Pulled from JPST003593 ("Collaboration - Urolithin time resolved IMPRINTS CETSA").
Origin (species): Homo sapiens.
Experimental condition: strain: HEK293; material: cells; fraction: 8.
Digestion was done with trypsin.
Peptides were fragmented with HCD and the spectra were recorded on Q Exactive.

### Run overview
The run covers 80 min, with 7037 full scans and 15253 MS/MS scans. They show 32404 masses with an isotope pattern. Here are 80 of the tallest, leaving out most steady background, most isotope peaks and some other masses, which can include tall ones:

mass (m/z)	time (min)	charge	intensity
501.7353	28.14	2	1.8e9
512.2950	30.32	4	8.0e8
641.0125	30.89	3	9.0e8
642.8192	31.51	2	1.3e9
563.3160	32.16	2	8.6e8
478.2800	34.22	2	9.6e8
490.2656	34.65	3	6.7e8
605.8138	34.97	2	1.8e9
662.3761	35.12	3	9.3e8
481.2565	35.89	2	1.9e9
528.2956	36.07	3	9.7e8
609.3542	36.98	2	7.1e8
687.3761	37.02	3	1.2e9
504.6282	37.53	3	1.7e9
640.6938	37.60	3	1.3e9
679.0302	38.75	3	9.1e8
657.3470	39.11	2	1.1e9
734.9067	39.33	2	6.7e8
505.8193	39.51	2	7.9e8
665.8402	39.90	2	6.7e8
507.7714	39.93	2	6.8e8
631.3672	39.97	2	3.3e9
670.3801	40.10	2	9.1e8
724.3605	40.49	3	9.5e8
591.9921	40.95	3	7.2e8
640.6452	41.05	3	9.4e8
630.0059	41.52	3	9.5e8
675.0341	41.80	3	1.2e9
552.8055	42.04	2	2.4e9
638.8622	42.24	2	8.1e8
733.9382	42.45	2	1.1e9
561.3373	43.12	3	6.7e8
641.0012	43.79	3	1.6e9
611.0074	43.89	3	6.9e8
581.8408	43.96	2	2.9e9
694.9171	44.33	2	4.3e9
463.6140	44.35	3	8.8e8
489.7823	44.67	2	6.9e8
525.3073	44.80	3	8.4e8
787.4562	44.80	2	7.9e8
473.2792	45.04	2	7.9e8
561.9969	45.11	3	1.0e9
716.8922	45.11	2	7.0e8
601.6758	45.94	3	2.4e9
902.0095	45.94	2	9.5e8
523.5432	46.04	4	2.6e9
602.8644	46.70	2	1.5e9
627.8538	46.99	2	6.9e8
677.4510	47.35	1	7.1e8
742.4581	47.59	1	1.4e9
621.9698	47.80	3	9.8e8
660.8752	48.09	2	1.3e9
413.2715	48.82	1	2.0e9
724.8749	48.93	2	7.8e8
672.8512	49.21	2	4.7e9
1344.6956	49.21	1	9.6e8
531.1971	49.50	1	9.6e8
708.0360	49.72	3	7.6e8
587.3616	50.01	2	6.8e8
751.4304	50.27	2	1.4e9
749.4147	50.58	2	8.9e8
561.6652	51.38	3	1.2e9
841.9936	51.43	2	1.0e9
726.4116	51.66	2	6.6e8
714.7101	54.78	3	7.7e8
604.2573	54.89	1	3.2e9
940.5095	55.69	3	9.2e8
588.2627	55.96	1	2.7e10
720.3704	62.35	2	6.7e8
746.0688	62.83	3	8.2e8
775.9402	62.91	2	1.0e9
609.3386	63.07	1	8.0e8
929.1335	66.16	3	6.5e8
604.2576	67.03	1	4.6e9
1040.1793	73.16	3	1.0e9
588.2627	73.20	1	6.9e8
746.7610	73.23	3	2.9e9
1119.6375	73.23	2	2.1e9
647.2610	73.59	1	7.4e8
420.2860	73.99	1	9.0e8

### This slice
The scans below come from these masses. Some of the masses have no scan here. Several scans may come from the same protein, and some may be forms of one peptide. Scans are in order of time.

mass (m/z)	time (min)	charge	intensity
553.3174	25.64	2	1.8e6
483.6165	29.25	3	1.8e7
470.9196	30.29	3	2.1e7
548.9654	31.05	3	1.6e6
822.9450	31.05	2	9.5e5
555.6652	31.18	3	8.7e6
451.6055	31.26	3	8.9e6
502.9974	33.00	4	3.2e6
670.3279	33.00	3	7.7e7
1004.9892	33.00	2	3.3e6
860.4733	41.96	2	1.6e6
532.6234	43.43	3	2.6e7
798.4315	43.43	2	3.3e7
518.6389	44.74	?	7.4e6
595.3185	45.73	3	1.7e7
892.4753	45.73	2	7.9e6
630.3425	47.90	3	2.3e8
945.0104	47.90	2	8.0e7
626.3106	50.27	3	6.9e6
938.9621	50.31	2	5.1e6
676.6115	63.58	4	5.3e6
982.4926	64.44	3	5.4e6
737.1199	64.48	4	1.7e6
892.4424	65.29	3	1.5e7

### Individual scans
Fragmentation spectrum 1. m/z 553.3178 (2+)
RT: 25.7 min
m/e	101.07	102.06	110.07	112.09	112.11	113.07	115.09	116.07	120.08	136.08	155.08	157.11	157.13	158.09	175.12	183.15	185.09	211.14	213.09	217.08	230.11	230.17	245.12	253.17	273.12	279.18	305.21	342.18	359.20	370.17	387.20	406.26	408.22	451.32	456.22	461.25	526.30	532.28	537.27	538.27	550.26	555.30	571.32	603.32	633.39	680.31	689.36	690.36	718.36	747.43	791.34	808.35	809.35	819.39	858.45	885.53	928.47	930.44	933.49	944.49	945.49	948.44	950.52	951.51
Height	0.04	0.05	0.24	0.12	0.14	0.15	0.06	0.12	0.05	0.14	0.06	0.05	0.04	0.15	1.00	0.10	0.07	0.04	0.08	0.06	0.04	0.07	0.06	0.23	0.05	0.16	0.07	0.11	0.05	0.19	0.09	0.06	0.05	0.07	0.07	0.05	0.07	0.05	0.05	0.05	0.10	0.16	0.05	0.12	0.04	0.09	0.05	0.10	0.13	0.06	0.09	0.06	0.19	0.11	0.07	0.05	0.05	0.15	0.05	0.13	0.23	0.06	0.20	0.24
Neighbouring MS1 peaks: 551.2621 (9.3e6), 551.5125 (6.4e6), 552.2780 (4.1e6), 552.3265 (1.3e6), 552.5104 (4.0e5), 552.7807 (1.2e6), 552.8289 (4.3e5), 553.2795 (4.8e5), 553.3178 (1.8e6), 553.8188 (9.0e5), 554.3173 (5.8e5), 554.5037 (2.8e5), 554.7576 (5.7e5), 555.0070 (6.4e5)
Labelled peaks: 175.12 (y1); 359.20 (y3); 406.26 (b1); 633.39 (b3); 747.43 (b4); 157.11 (y1-H2O); 158.09 (y1-NH3); 245.12 (y2-NH3); 342.18 (y3-NH3); 456.22 (y4-NH3); 112.09 (R-NH3 immonium); 305.21 (whole tag)
Sequence: (+304.21)-TLNNPSR (prob. 85%)
Protein: Ethylmalonyl-CoA decarboxylase (ECHDC1, Q9NTX5)

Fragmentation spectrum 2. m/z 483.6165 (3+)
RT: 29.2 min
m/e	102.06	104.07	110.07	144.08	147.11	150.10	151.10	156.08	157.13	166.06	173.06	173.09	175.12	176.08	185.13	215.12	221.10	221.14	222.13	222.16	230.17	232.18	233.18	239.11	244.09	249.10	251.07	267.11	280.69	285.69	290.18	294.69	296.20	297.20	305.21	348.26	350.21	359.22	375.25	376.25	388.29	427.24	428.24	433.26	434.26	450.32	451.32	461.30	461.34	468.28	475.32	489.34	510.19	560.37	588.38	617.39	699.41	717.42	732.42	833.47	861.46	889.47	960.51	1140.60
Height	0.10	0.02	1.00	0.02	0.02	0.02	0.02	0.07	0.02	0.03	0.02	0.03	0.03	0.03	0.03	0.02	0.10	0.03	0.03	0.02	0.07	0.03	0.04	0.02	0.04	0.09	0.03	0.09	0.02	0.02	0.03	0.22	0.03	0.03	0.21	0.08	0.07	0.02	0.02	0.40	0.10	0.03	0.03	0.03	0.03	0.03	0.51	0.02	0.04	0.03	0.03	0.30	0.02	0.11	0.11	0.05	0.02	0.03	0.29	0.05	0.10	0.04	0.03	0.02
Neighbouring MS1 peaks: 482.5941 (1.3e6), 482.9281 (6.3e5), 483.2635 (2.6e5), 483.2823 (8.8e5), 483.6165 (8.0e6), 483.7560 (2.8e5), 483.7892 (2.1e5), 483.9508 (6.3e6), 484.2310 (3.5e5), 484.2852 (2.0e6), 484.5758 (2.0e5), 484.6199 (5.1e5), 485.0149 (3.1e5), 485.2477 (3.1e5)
Labelled peaks: 451.32 (y1); 588.38 (y2); 294.69 (y2^2); 717.42 (y3); 359.22 (y3^2); 889.47 (y5); 960.51 (y6); 376.25 (b1); 489.34 (b2); 560.37 (b3); 617.39 (b4); 732.42 (b5); 861.46 (b6); 699.41 (y3-H2O); 350.21 (y3-H2O^2); 348.26 (a1); 461.34 (a2); 833.47 (a6); 157.13 (int. IA-CO); 173.06 (int. GD); 185.13 (int. IA); 239.11 (int. EH-CO); 244.09 (int. AGD); 249.10 (int. EH-H2O); 267.11 (int. EH); 102.06 (E immonium); 110.07 (H immonium); 305.21 (whole tag)
Sequence: (+304.21)-AIAGDEHK(+304.21) (prob. 99%)
Protein: Serine/threonine-protein phosphatase 5 (PPP5C, P53041)

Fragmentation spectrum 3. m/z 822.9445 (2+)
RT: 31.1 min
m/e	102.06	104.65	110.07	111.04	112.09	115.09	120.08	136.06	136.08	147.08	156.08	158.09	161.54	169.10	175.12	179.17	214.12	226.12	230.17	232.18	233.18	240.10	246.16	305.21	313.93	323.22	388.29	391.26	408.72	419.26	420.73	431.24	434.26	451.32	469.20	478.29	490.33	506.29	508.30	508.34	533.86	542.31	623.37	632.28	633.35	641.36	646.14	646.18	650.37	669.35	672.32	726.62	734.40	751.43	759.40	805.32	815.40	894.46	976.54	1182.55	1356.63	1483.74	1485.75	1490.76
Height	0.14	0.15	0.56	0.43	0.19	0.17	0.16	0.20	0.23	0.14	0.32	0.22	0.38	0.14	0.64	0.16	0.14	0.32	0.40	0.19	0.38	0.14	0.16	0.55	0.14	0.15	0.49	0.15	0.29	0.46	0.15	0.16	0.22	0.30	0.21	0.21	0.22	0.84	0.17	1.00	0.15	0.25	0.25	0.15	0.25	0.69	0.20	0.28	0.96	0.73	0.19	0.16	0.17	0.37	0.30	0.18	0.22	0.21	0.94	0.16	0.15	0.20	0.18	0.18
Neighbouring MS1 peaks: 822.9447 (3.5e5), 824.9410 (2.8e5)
Labelled peaks: 451.32 (y1); 508.34 (y2); 623.37 (y3); 751.43 (y4); 976.54 (y6); 419.26 (b1); 506.29 (b2); 669.35 (b3); 894.46 (b5); 490.33 (y2-H2O); 734.40 (y4-NH3); 431.24 (y5-H2O^2); 391.26 (a1); 478.29 (a2); 641.36 (a3); 469.20 (int. PQQD); 136.08 (Y immonium); 305.21 (whole tag)
Sequence: (+304.21)-NSYPQQDGK(+304.21) (prob. 99%)
Protein: Prolyl endopeptidase (PREP, P48147)

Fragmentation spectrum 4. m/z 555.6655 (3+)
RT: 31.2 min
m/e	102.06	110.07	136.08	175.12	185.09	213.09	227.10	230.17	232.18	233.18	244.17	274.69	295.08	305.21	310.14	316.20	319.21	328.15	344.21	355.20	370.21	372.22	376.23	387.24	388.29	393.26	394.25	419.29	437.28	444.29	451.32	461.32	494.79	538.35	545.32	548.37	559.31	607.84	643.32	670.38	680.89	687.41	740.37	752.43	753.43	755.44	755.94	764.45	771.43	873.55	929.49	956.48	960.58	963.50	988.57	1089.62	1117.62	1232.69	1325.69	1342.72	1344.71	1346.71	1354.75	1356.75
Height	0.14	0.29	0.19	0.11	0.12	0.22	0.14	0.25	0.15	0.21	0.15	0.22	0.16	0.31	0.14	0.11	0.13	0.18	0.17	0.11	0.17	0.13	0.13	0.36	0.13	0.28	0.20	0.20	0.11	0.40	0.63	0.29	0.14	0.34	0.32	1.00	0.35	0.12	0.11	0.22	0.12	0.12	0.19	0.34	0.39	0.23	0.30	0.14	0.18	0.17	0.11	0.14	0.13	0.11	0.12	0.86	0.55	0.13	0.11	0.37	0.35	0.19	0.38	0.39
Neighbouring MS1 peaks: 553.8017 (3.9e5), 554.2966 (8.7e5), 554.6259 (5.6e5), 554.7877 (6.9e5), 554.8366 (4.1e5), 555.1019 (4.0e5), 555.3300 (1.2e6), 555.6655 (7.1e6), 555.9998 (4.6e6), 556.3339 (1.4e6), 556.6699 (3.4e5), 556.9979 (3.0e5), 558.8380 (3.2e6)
Labelled peaks: 451.32 (y1); 548.37 (y2); 274.69 (y2^2); 764.45 (y4); 461.32 (b1); 687.41 (b3); 344.21 (b3^2); 988.57 (b6); 494.79 (b6^2); 1117.62 (b7); 559.31 (b7^2); 607.84 (b8^2); 670.38 (b3-NH3); 771.43 (b4-NH3); 960.58 (a6); 1089.62 (a7); 310.14 (int. PET-H2O); 328.15 (int. PET); 102.06 (E immonium); 305.21 (whole tag)
Sequence: (+304.21)-RPETISEPK(+304.21) (prob. 99%)
Protein: Tyrosyl-DNA phosphodiesterase 2 (TDP2, O95551)

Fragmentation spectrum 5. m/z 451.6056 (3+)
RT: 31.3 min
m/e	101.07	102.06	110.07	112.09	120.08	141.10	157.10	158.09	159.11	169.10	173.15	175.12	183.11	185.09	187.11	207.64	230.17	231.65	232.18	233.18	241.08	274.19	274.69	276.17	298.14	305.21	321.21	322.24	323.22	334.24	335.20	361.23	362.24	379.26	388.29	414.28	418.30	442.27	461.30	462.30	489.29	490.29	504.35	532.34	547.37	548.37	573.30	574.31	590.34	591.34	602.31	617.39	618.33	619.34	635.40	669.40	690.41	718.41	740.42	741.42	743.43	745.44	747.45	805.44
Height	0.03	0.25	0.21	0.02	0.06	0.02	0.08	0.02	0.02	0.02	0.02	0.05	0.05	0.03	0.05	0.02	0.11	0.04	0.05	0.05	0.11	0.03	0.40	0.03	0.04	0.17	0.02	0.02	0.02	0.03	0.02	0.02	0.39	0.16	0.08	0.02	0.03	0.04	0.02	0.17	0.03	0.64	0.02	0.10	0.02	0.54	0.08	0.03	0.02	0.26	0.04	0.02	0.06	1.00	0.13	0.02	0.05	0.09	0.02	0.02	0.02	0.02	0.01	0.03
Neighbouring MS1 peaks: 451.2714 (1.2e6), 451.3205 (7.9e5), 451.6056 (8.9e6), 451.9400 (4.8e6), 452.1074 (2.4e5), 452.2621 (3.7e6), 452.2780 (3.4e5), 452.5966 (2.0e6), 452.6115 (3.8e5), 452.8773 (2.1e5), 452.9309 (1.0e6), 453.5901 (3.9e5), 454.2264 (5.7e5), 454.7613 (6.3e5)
Labelled peaks: 548.37 (y2); 274.69 (y2^2); 635.40 (y3); 362.24 (b1); 490.29 (b2); 619.34 (b3); 718.41 (b4); 805.44 (b5); 617.39 (y3-H2O); 602.31 (b3-NH3); 334.24 (a1); 462.30 (a2); 591.34 (a3); 690.41 (a4); 157.10 (int. SP-CO); 159.11 (int. VS-CO); 169.10 (int. VS-H2O); 185.09 (int. SP); 187.11 (int. VS); 101.07 (Q immonium); 102.06 (E immonium); 305.21 (whole tag)
Sequence: (+304.21)-GQEVSPK(+304.21) (prob. 95%)
Protein: Ubiquitin carboxyl-terminal hydrolase isozyme L1 (UCHL1, P09936)

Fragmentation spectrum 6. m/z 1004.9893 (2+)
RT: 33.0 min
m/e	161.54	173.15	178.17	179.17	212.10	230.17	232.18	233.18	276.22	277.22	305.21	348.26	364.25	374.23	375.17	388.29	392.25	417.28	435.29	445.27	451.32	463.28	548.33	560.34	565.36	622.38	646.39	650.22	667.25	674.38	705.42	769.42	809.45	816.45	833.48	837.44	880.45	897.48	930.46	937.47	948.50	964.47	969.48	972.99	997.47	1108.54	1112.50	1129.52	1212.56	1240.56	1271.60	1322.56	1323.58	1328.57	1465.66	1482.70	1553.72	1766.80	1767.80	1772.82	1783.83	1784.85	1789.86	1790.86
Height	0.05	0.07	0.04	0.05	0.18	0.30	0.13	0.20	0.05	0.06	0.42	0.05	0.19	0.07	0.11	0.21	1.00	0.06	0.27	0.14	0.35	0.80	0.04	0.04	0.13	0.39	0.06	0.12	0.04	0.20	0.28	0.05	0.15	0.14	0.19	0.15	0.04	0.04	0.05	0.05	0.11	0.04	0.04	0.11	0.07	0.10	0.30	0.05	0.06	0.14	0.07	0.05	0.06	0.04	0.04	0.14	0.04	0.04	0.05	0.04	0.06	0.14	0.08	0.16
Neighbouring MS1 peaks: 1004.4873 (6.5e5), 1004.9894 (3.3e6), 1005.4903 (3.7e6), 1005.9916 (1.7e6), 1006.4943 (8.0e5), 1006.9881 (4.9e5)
Labelled peaks: 451.32 (y1); 565.36 (y2); 622.38 (y3); 769.42 (y4); 897.48 (y5); 392.25 (b1); 463.28 (b2); 560.34 (b3); 674.38 (b4); 837.44 (b5); 997.47 (b6); 1112.50 (b7); 1240.56 (b8); 548.33 (y2-NH3); 705.42 (y4-CH4SO); 833.48 (y5-CH4SO); 880.45 (y5-NH3); 948.50 (y6-CH4SO); 1108.54 (y7-CH4SO); 1271.60 (y8-CH4SO); 1482.70 (y10-CH4SO); 445.27 (b2-H2O); 364.25 (a1); 435.29 (a2); 646.39 (a4); 809.45 (a5); 969.48 (a6); 1212.56 (a8); 972.99 (parent-CH4SO^2); 212.10 (int. PN); 375.17 (int. PNY); 650.22 (int. PNYC(+57.02)D); 305.21 (whole tag)
Sequence: (+304.21)-SAPNYC(+57.02)DQM(+15.99)GNK(+304.21) (prob. 99%)
Protein: Serine/threonine-protein phosphatase 5 (PPP5C, P53041)

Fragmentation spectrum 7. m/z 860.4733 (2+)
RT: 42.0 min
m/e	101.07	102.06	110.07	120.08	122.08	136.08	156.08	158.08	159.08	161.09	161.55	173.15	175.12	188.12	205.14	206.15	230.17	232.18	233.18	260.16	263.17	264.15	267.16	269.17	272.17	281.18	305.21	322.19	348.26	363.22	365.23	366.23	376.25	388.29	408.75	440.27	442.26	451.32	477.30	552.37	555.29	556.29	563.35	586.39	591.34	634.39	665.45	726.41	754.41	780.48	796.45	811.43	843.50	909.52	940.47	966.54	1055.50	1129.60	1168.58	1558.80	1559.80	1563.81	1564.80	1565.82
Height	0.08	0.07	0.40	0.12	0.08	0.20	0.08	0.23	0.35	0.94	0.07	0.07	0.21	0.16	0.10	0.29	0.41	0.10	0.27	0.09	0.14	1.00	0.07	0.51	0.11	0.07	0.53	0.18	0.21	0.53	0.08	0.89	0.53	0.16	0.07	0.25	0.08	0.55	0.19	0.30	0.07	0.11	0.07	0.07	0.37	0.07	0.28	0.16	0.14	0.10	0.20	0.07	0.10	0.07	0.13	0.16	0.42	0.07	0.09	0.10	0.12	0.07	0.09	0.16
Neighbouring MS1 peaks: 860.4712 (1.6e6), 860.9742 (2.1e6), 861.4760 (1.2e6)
Labelled peaks: 451.32 (y1); 552.37 (y2); 665.45 (y3); 780.48 (y4); 909.52 (y5); 966.54 (y6); 1129.60 (y7); 376.25 (b1); 477.30 (b2); 591.34 (b3); 754.41 (b4); 811.43 (b5); 940.47 (b6); 1055.50 (b7); 1168.58 (b8); 348.26 (a1); 563.35 (a3); 726.41 (a4); 102.06 (E immonium); 136.08 (Y immonium); 305.21 (whole tag)
Sequence: (+304.21)-ATNYGEDLTK(+304.21) (prob. 99%)
Protein: Reticulocalbin-1 (RCN1, Q15293)

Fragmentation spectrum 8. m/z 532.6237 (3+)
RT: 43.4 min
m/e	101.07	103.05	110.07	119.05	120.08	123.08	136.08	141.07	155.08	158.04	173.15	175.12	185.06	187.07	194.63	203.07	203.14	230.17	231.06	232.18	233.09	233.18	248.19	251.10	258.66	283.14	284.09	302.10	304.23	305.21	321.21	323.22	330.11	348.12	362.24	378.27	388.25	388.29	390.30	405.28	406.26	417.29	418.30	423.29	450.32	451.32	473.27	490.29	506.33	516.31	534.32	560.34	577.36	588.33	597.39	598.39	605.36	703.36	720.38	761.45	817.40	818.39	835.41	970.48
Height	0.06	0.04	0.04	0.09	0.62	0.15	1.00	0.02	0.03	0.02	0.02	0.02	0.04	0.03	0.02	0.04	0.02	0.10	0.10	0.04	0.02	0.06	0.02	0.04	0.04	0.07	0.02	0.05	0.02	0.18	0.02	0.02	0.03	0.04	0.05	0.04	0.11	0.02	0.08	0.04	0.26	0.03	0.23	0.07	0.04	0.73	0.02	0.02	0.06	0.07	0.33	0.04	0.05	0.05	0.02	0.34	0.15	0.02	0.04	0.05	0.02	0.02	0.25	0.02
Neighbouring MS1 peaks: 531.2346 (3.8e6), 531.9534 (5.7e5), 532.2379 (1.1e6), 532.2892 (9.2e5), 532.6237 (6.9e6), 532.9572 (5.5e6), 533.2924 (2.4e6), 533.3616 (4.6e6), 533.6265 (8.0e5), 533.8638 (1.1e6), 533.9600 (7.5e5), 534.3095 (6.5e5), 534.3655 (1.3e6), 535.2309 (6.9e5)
Labelled peaks: 451.32 (y1); 598.39 (y2); 761.45 (y3); 406.26 (b1); 534.32 (b2); 605.36 (b3); 720.38 (b4); 835.41 (b5); 516.31 (b2-H2O); 588.33 (b3-NH3); 703.36 (b4-NH3); 817.40 (b5-H2O); 818.39 (b5-NH3); 378.27 (a1); 506.33 (a2); 577.36 (a3); 187.07 (int. AN(+0.98)); 203.07 (int. N(+0.98)D-CO); 231.06 (int. N(+0.98)D); 302.10 (int. AN(+0.98)D); 101.07 (Q immonium); 120.08 (F immonium); 136.08 (Y immonium); 305.21 (whole tag)
Sequence: (+304.21)-TQAN(+0.98)DYFK(+304.21) (prob. 99%)
Protein: Serine/threonine-protein phosphatase 5 (PPP5C, P53041)

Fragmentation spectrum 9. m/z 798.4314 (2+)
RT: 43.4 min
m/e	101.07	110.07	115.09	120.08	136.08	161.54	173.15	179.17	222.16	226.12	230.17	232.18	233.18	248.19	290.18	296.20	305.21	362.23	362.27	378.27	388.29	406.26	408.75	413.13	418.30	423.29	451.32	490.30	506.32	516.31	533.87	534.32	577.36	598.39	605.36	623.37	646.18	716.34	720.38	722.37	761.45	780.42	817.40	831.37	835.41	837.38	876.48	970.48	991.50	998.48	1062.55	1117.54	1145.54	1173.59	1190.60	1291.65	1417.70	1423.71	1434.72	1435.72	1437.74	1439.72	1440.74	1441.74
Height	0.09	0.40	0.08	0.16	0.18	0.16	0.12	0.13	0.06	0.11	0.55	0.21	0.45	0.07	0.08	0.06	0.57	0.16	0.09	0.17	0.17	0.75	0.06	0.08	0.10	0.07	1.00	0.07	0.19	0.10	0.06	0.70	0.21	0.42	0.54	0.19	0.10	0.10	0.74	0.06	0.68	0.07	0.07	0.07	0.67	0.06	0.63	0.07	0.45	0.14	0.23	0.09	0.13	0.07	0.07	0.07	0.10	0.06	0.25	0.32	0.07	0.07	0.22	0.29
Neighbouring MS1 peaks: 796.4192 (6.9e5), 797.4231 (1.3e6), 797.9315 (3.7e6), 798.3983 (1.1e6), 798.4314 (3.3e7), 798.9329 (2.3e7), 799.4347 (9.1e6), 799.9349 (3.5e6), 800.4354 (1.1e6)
The same neutral mass as scan 8, in a different charge state and at about the same time. Recurring here: scan 8's b1, b2, b3, b4, b5, y1, y2 and y3.
Labelled peaks: 451.32 (y1); 598.39 (y2); 761.45 (y3); 876.48 (y4); 991.50 (y5); 1062.55 (y6); 1190.60 (y7); 406.26 (b1); 534.32 (b2); 605.36 (b3); 720.38 (b4); 835.41 (b5); 998.48 (b6); 1145.54 (b7); 516.31 (b2-H2O); 817.40 (b5-H2O); 378.27 (a1); 506.32 (a2); 577.36 (a3); 970.48 (a6); 1117.54 (a7); 101.07 (Q immonium); 120.08 (F immonium); 136.08 (Y immonium); 305.21 (whole tag)
Sequence: (+304.21)-TQAN(+0.98)DYFK(+304.21) (prob. 99%)
Protein: Serine/threonine-protein phosphatase 5 (PPP5C, P53041)

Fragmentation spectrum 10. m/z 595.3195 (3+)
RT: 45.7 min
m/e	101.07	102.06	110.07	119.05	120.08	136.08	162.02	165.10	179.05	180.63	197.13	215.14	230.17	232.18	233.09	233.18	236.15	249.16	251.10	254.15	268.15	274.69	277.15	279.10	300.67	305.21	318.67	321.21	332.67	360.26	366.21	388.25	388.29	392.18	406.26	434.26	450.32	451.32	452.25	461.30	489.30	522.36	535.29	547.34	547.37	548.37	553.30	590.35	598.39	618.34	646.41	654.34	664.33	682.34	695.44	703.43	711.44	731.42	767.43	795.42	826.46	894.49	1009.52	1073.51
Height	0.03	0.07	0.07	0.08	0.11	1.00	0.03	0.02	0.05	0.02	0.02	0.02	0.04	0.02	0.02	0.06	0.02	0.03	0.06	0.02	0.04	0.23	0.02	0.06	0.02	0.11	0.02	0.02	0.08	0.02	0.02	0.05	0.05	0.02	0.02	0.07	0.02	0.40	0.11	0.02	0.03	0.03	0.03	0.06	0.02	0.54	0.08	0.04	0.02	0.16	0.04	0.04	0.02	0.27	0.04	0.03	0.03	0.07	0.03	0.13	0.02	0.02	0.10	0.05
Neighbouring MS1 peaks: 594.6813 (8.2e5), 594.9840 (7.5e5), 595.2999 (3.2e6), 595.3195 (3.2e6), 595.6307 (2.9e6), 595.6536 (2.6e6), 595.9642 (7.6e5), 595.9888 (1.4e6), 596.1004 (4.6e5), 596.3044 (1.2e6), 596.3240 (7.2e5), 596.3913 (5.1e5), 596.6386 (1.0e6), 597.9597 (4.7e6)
Labelled peaks: 451.32 (y1); 548.37 (y2); 274.69 (y2^2); 711.44 (y3); 826.46 (y4); 452.25 (b1); 553.30 (b2); 682.34 (b3); 795.42 (b4); 1073.51 (b6); 489.30 (b2-CH4SO); 535.29 (b2-H2O); 618.34 (b3-CH4SO); 664.33 (b3-H2O); 731.42 (b4-CH4SO); 894.49 (b5-CH4SO); 1009.52 (b6-CH4SO); 654.34 (a3); 767.43 (a4); 249.16 (int. LY-CO); 251.10 (int. YD-CO); 277.15 (int. LY); 279.10 (int. YD); 392.18 (int. LYD); 102.06 (E immonium); 136.08 (Y immonium); 305.21 (whole tag)
Sequence: (+304.21)-M(+15.99)TELYDYPK(+304.21) (prob. 99%)
Protein: Prolyl endopeptidase (PREP, P48147)

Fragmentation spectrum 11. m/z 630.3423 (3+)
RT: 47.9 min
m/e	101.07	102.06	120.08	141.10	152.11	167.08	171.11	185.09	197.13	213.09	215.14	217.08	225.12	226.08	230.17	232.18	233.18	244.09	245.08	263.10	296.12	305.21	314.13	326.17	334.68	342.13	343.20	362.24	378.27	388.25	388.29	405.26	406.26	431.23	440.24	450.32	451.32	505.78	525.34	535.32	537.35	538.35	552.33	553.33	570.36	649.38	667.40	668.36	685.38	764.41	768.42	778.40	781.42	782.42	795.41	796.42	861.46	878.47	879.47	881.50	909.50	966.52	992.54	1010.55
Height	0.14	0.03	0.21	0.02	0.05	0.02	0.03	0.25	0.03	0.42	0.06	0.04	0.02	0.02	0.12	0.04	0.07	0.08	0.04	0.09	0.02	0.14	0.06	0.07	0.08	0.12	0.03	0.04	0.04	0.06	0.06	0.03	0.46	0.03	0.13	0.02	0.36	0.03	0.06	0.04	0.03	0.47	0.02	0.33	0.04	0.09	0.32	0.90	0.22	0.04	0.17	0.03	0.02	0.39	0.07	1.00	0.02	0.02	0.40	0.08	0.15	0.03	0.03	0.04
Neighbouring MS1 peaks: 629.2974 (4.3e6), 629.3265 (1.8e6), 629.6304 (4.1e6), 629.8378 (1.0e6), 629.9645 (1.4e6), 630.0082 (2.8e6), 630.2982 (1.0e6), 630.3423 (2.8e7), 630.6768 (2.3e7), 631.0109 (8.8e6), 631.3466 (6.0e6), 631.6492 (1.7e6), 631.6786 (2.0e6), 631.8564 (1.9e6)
Labelled peaks: 451.32 (y1); 538.35 (y2); 667.40 (y3); 782.42 (y4); 879.47 (y5); 440.24 (y5^2); 406.26 (b1); 553.33 (b2); 668.36 (b3); 796.42 (b4); 909.50 (b5); 1010.55 (b6); 649.38 (y3-H2O); 764.41 (y4-H2O); 861.46 (y5-H2O); 431.23 (y5-H2O^2); 535.32 (b2-H2O); 778.40 (b4-H2O); 992.54 (b6-H2O); 378.27 (a1); 525.34 (a2); 768.42 (a4); 881.50 (a5); 185.09 (int. PD-CO); 197.13 (int. LT-H2O); 213.09 (int. PD); 215.14 (int. LT); 217.08 (int. ES); 244.09 (int. DQ); 245.08 (int. DE); 263.10 (int. FD); 296.12 (int. TPD-H2O); 314.13 (int. TPD); 342.13 (int. PDE); 343.20 (int. QLT); 101.07 (Q immonium); 102.06 (E immonium); 120.08 (F immonium); 305.21 (whole tag)
Sequence: (+304.21)-TFDQLTPDESK(+304.21) (prob. 99%)
Protein: Reticulocalbin-1 (RCN1, Q15293)

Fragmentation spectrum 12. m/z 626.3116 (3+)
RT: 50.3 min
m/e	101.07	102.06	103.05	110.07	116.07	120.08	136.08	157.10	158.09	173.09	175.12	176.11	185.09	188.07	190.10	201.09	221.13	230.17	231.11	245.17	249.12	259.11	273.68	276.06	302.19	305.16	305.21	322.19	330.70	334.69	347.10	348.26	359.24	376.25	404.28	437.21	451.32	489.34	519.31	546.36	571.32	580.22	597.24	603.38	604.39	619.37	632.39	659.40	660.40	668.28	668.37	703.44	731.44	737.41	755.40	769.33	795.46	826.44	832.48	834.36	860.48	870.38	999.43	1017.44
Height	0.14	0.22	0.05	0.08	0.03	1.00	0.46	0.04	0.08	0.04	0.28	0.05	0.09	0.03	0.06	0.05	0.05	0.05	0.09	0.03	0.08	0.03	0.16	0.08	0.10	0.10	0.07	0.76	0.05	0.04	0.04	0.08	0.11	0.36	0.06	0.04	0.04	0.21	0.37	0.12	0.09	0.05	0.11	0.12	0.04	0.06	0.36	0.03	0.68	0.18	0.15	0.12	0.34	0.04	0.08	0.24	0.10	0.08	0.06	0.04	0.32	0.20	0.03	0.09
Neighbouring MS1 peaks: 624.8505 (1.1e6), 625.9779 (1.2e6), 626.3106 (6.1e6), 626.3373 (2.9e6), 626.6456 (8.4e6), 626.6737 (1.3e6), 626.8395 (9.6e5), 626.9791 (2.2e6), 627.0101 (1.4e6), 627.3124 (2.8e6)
Labelled peaks: 175.12 (y1); 322.19 (y2); 437.21 (y3); 597.24 (y4); 668.28 (y5); 769.33 (y6); 870.38 (y7); 1017.44 (y8); 376.25 (b1); 489.34 (b2); 546.36 (b3); 603.38 (b4); 660.40 (b5); 731.44 (b6); 860.48 (b7); 158.09 (y1-NH3); 305.16 (y2-NH3); 580.22 (y4-NH3); 999.43 (y8-H2O); 348.26 (a1); 703.44 (a6); 832.48 (a7); 173.09 (int. TA); 201.09 (int. AE); 221.13 (int. FT-CO); 231.11 (int. FT-H2O); 249.12 (int. FT); 276.06 (int. C(+57.02)D); 347.10 (int. AC(+57.02)D); 102.06 (E immonium); 120.08 (F immonium); 305.21 (whole tag)
Sequence: (+304.21)-ALGGGAEFTTAC(+57.02)DFR (prob. 99%)
Protein: Ethylmalonyl-CoA decarboxylase (ECHDC1, Q9NTX5)

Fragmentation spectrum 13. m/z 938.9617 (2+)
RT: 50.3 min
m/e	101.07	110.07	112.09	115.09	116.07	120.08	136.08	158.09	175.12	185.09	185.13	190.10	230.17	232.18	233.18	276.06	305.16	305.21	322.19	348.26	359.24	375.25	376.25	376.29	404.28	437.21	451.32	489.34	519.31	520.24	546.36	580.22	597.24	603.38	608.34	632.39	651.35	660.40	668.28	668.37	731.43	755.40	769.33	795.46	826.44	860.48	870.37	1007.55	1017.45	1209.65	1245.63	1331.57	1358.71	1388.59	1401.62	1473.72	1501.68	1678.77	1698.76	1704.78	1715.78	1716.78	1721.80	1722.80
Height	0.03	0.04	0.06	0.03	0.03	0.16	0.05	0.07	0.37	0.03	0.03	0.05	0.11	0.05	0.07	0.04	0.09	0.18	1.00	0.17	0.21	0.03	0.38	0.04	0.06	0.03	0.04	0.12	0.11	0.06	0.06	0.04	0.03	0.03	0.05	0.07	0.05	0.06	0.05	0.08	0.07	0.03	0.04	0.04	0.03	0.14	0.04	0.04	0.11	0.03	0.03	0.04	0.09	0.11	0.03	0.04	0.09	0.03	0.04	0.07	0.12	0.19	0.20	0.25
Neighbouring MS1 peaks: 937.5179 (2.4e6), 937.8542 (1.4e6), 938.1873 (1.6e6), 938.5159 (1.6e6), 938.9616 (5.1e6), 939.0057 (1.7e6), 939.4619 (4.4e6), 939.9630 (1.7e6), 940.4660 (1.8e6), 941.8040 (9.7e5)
Same neutral mass as scan 12, in a different charge state and at about the same time. The peaks in common include that scan's y1, y2, y3, y4, y5, y6, y7 and y8.
Labelled peaks: 175.12 (y1); 322.19 (y2); 437.21 (y3); 597.24 (y4); 668.28 (y5); 769.33 (y6); 870.37 (y7); 1017.45 (y8); 1331.57 (y12); 1388.59 (y13); 1501.68 (y14); 376.25 (b1); 489.34 (b2); 546.36 (b3); 603.38 (b4); 660.40 (b5); 731.43 (b6); 860.48 (b7); 1007.55 (b8); 1209.65 (b10); 158.09 (y1-NH3); 305.16 (y2-NH3); 580.22 (y4-NH3); 348.26 (a1); 276.06 (int. C(+57.02)D); 112.09 (R-NH3 immonium); 120.08 (F immonium); 305.21 (whole tag)
Sequence: (+304.21)-ALGGGAEFTTAC(+57.02)DFR (prob. 99%)
Protein: Ethylmalonyl-CoA decarboxylase (ECHDC1, Q9NTX5)

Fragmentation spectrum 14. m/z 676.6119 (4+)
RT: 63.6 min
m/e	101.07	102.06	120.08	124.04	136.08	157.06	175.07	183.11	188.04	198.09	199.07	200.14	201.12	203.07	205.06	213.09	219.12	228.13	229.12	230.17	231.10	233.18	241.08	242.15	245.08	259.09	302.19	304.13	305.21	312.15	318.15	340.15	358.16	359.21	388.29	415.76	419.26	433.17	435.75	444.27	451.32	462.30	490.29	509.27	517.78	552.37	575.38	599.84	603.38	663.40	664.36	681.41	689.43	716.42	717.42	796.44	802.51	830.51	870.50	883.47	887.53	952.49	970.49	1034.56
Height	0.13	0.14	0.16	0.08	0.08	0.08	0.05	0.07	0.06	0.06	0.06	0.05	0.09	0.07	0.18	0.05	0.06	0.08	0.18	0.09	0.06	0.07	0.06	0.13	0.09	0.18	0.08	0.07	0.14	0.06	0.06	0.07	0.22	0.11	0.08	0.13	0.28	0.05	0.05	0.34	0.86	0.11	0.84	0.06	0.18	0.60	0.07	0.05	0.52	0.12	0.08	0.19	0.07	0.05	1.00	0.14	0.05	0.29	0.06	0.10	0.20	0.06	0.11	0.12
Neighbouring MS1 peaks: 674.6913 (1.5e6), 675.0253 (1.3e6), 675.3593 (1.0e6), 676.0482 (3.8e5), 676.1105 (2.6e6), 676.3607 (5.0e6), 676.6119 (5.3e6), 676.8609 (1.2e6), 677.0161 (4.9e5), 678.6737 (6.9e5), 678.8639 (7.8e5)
Labelled peaks: 451.32 (y1); 552.37 (y2); 681.41 (y3); 796.44 (y4); 883.47 (y5); 970.49 (y6); 419.26 (b1); 490.29 (b2); 603.38 (b3); 717.42 (b4); 830.51 (b5); 887.53 (b6); 1034.56 (b7); 663.40 (y3-H2O); 952.49 (y6-H2O); 870.50 (b6-NH3); 462.30 (a2); 575.38 (a3); 689.43 (a4); 802.51 (a5); 157.06 (int. SS-H2O); 175.07 (int. SS); 200.14 (int. LN-CO); 201.12 (int. VE-CO); 203.07 (int. SD); 205.06 (int. GM(+15.99)); 213.09 (int. ET-H2O); 228.13 (int. LN); 229.12 (int. VE); 231.10 (int. ET); 241.08 (int. EE-H2O); 242.15 (int. LQ); 245.08 (int. DE); 259.09 (int. EE); 304.13 (int. GM(+15.99)V); 318.15 (int. IGM(+15.99)); 340.15 (int. VEE-H2O); 358.16 (int. VEE); 433.17 (int. GM(+15.99)VE); 101.07 (Q immonium); 102.06 (E immonium); 305.21 (whole tag)
Sequence: (+304.21)-NALNIGM(+15.99)VEEVLQSSDETK(+304.21) isolated at M+2 (prob. 99%)
Protein: Ethylmalonyl-CoA decarboxylase (ECHDC1, Q9NTX5)

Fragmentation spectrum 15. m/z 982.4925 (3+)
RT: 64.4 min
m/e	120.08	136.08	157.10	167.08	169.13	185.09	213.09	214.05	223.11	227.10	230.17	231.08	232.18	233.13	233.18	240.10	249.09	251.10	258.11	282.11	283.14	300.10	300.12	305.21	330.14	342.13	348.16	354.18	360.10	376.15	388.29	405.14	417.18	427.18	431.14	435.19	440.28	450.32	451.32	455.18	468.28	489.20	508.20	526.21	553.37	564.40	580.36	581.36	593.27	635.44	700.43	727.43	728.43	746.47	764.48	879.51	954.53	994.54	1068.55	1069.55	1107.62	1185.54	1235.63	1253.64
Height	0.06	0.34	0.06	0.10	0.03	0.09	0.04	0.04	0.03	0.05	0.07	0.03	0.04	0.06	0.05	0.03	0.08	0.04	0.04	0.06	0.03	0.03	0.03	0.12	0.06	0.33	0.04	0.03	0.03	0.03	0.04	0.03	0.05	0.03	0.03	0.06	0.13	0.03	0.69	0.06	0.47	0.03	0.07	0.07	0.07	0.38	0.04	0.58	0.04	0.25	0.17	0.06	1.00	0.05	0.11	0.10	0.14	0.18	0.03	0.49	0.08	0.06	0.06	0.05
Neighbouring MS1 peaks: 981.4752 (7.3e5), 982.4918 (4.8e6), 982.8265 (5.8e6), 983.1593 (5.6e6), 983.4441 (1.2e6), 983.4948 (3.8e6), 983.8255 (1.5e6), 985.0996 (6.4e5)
Labelled peaks: 451.32 (y1); 564.40 (y2); 635.44 (y3); 764.48 (y4); 879.51 (y5); 994.54 (y6); 1107.62 (y7); 468.28 (b1); 581.36 (b2); 728.43 (b3); 954.53 (b5); 1069.55 (b6); 1253.64 (b8); 746.47 (y4-H2O); 1235.63 (b8-H2O); 440.28 (a1); 553.37 (a2); 700.43 (a3); 157.10 (int. PS-CO); 167.08 (int. PS-H2O); 185.09 (int. PS); 213.09 (int. DP); 223.11 (int. SY-CO); 227.10 (int. PE); 231.08 (int. TM(+15.99)-H2O); 249.09 (int. TM(+15.99)); 251.10 (int. SY); 282.11 (int. DPS-H2O); 300.12 (int. DPS); 330.14 (int. PSY-H2O); 342.13 (int. PED); 348.16 (int. PSY); 360.10 (int. DDE); 376.15 (int. M(+15.99)ID); 431.14 (int. DDEA); 435.19 (int. PSYS); 489.20 (int. FPED); 526.21 (int. PEDPS); 120.08 (F immonium); 136.08 (Y immonium); 305.21 (whole tag)
Sequence: (+304.21)-YLFPEDPSYSSTM(+15.99)IDDEALK(+304.21) (prob. 99%)
Protein: 5'-AMP-activated protein kinase catalytic subunit alpha-1 (PRKAA1, Q13131)

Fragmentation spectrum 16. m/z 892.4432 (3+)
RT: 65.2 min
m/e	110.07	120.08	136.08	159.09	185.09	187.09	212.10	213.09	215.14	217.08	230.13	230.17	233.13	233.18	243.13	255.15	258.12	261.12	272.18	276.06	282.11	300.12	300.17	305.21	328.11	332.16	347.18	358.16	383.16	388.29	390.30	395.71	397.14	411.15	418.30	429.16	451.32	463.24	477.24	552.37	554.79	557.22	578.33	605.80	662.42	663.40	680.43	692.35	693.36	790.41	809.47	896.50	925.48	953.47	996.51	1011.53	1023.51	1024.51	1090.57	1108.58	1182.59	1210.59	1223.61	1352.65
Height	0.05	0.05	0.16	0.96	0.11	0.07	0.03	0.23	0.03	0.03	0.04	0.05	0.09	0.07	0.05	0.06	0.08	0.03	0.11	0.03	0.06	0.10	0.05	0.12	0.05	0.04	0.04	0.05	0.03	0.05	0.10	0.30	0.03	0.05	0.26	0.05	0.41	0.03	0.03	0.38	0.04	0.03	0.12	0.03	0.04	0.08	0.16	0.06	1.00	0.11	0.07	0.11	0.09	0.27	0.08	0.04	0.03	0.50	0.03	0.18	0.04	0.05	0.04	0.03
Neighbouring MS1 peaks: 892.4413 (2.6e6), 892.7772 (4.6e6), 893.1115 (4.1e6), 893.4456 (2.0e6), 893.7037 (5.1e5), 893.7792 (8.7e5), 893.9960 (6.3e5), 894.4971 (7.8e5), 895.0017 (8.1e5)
Labelled peaks: 451.32 (y1); 552.37 (y2); 680.43 (y3); 809.47 (y4); 896.50 (y5); 1011.53 (y6); 1108.58 (y7); 554.79 (y7^2); 1223.61 (y8); 1352.65 (y9); 418.30 (b1); 578.33 (b2); 693.36 (b3); 790.41 (b4); 953.47 (b5); 1024.51 (b6); 1210.59 (b7); 662.42 (y3-H2O); 663.40 (y3-NH3); 1090.57 (y7-H2O); 390.30 (a1); 925.48 (a5); 996.51 (a6); 1182.59 (a7); 185.09 (int. DP-CO); 213.09 (int. DP); 215.14 (int. LE-CO); 217.08 (int. SE); 230.13 (int. AW-CO); 233.13 (int. PY-CO); 243.13 (int. LE); 258.12 (int. AW); 261.12 (int. PY); 272.18 (int. WL-CO); 276.06 (int. C(+57.02)D); 282.11 (int. PDS-H2O); 300.12 (int. PDS); 300.17 (int. WL); 328.11 (int. DPD); 332.16 (int. PYA); 358.16 (int. LED); 429.16 (int. PDSE); 557.22 (int. PDSEQ); 136.08 (Y immonium); 159.09 (W immonium); 305.21 (whole tag)
Sequence: (+304.21)-IC(+57.02)DPYAWLEDPDSEQTK(+304.21) (prob. 99%)
Protein: Prolyl endopeptidase (PREP, P48147)

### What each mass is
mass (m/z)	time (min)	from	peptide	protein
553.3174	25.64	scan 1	(+304.21)-TLNNPSR	ECHDC1
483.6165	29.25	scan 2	(+304.21)-AIAGDEHK(+304.21)	PPP5C
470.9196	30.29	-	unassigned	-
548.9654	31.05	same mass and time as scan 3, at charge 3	(+304.21)-NSYPQQDGK(+304.21)	PREP
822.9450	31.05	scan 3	(+304.21)-NSYPQQDGK(+304.21)	PREP
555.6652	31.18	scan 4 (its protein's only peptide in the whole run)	(+304.21)-RPETISEPK(+304.21)	TDP2 (rests on one peptide)
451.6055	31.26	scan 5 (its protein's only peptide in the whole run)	(+304.21)-GQEVSPK(+304.21)	UCHL1 (rests on one peptide)
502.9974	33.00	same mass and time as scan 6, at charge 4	(+304.21)-SAPNYC(+57.02)DQM(+15.99)GNK(+304.21)	PPP5C
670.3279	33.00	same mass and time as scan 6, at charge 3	(+304.21)-SAPNYC(+57.02)DQM(+15.99)GNK(+304.21)	PPP5C
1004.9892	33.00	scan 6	(+304.21)-SAPNYC(+57.02)DQM(+15.99)GNK(+304.21)	PPP5C
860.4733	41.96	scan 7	(+304.21)-ATNYGEDLTK(+304.21)	RCN1
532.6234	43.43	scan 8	(+304.21)-TQAN(+0.98)DYFK(+304.21)	PPP5C
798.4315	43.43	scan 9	(+304.21)-TQAN(+0.98)DYFK(+304.21)	PPP5C
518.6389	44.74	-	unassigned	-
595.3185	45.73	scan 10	(+304.21)-M(+15.99)TELYDYPK(+304.21)	PREP
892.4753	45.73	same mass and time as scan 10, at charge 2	(+304.21)-M(+15.99)TELYDYPK(+304.21)	PREP
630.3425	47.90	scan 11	(+304.21)-TFDQLTPDESK(+304.21)	RCN1
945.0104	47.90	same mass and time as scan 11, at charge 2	(+304.21)-TFDQLTPDESK(+304.21)	RCN1
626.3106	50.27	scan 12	(+304.21)-ALGGGAEFTTAC(+57.02)DFR	ECHDC1
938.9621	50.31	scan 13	(+304.21)-ALGGGAEFTTAC(+57.02)DFR	ECHDC1
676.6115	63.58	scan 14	(+304.21)-NALNIGM(+15.99)VEEVLQSSDETK(+304.21) isolated at M+2	ECHDC1
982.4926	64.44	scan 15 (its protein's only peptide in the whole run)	(+304.21)-YLFPEDPSYSSTM(+15.99)IDDEALK(+304.21)	PRKAA1 (rests on one peptide)
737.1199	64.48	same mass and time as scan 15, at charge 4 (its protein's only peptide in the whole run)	(+304.21)-YLFPEDPSYSSTM(+15.99)IDDEALK(+304.21)	PRKAA1 (rests on one peptide)
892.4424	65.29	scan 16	(+304.21)-IC(+57.02)DPYAWLEDPDSEQTK(+304.21)	PREP

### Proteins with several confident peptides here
- Scans 1, 12, 13 and 14: 3 peptides of Ethylmalonyl-CoA decarboxylase (ECHDC1, Q9NTX5). These scans cover residues 68-74, 158-172 and 222-240 of its 307 residues.
- Scans 2, 6, 8 and 9: 3 peptides of Serine/threonine-protein phosphatase 5 (PPP5C, P53041). These scans cover residues 33-40, 151-158 and 447-458 of its 499 residues.
- Scans 3, 10 and 16: 3 peptides of Prolyl endopeptidase (PREP, P48147). These scans cover residues 24-40, 67-75 and 188-196 of its 710 residues.
- Scans 7 and 11: 2 peptides of Reticulocalbin-1 (RCN1, Q15293). These scans cover residues 71-81 and 317-326 of its 331 residues.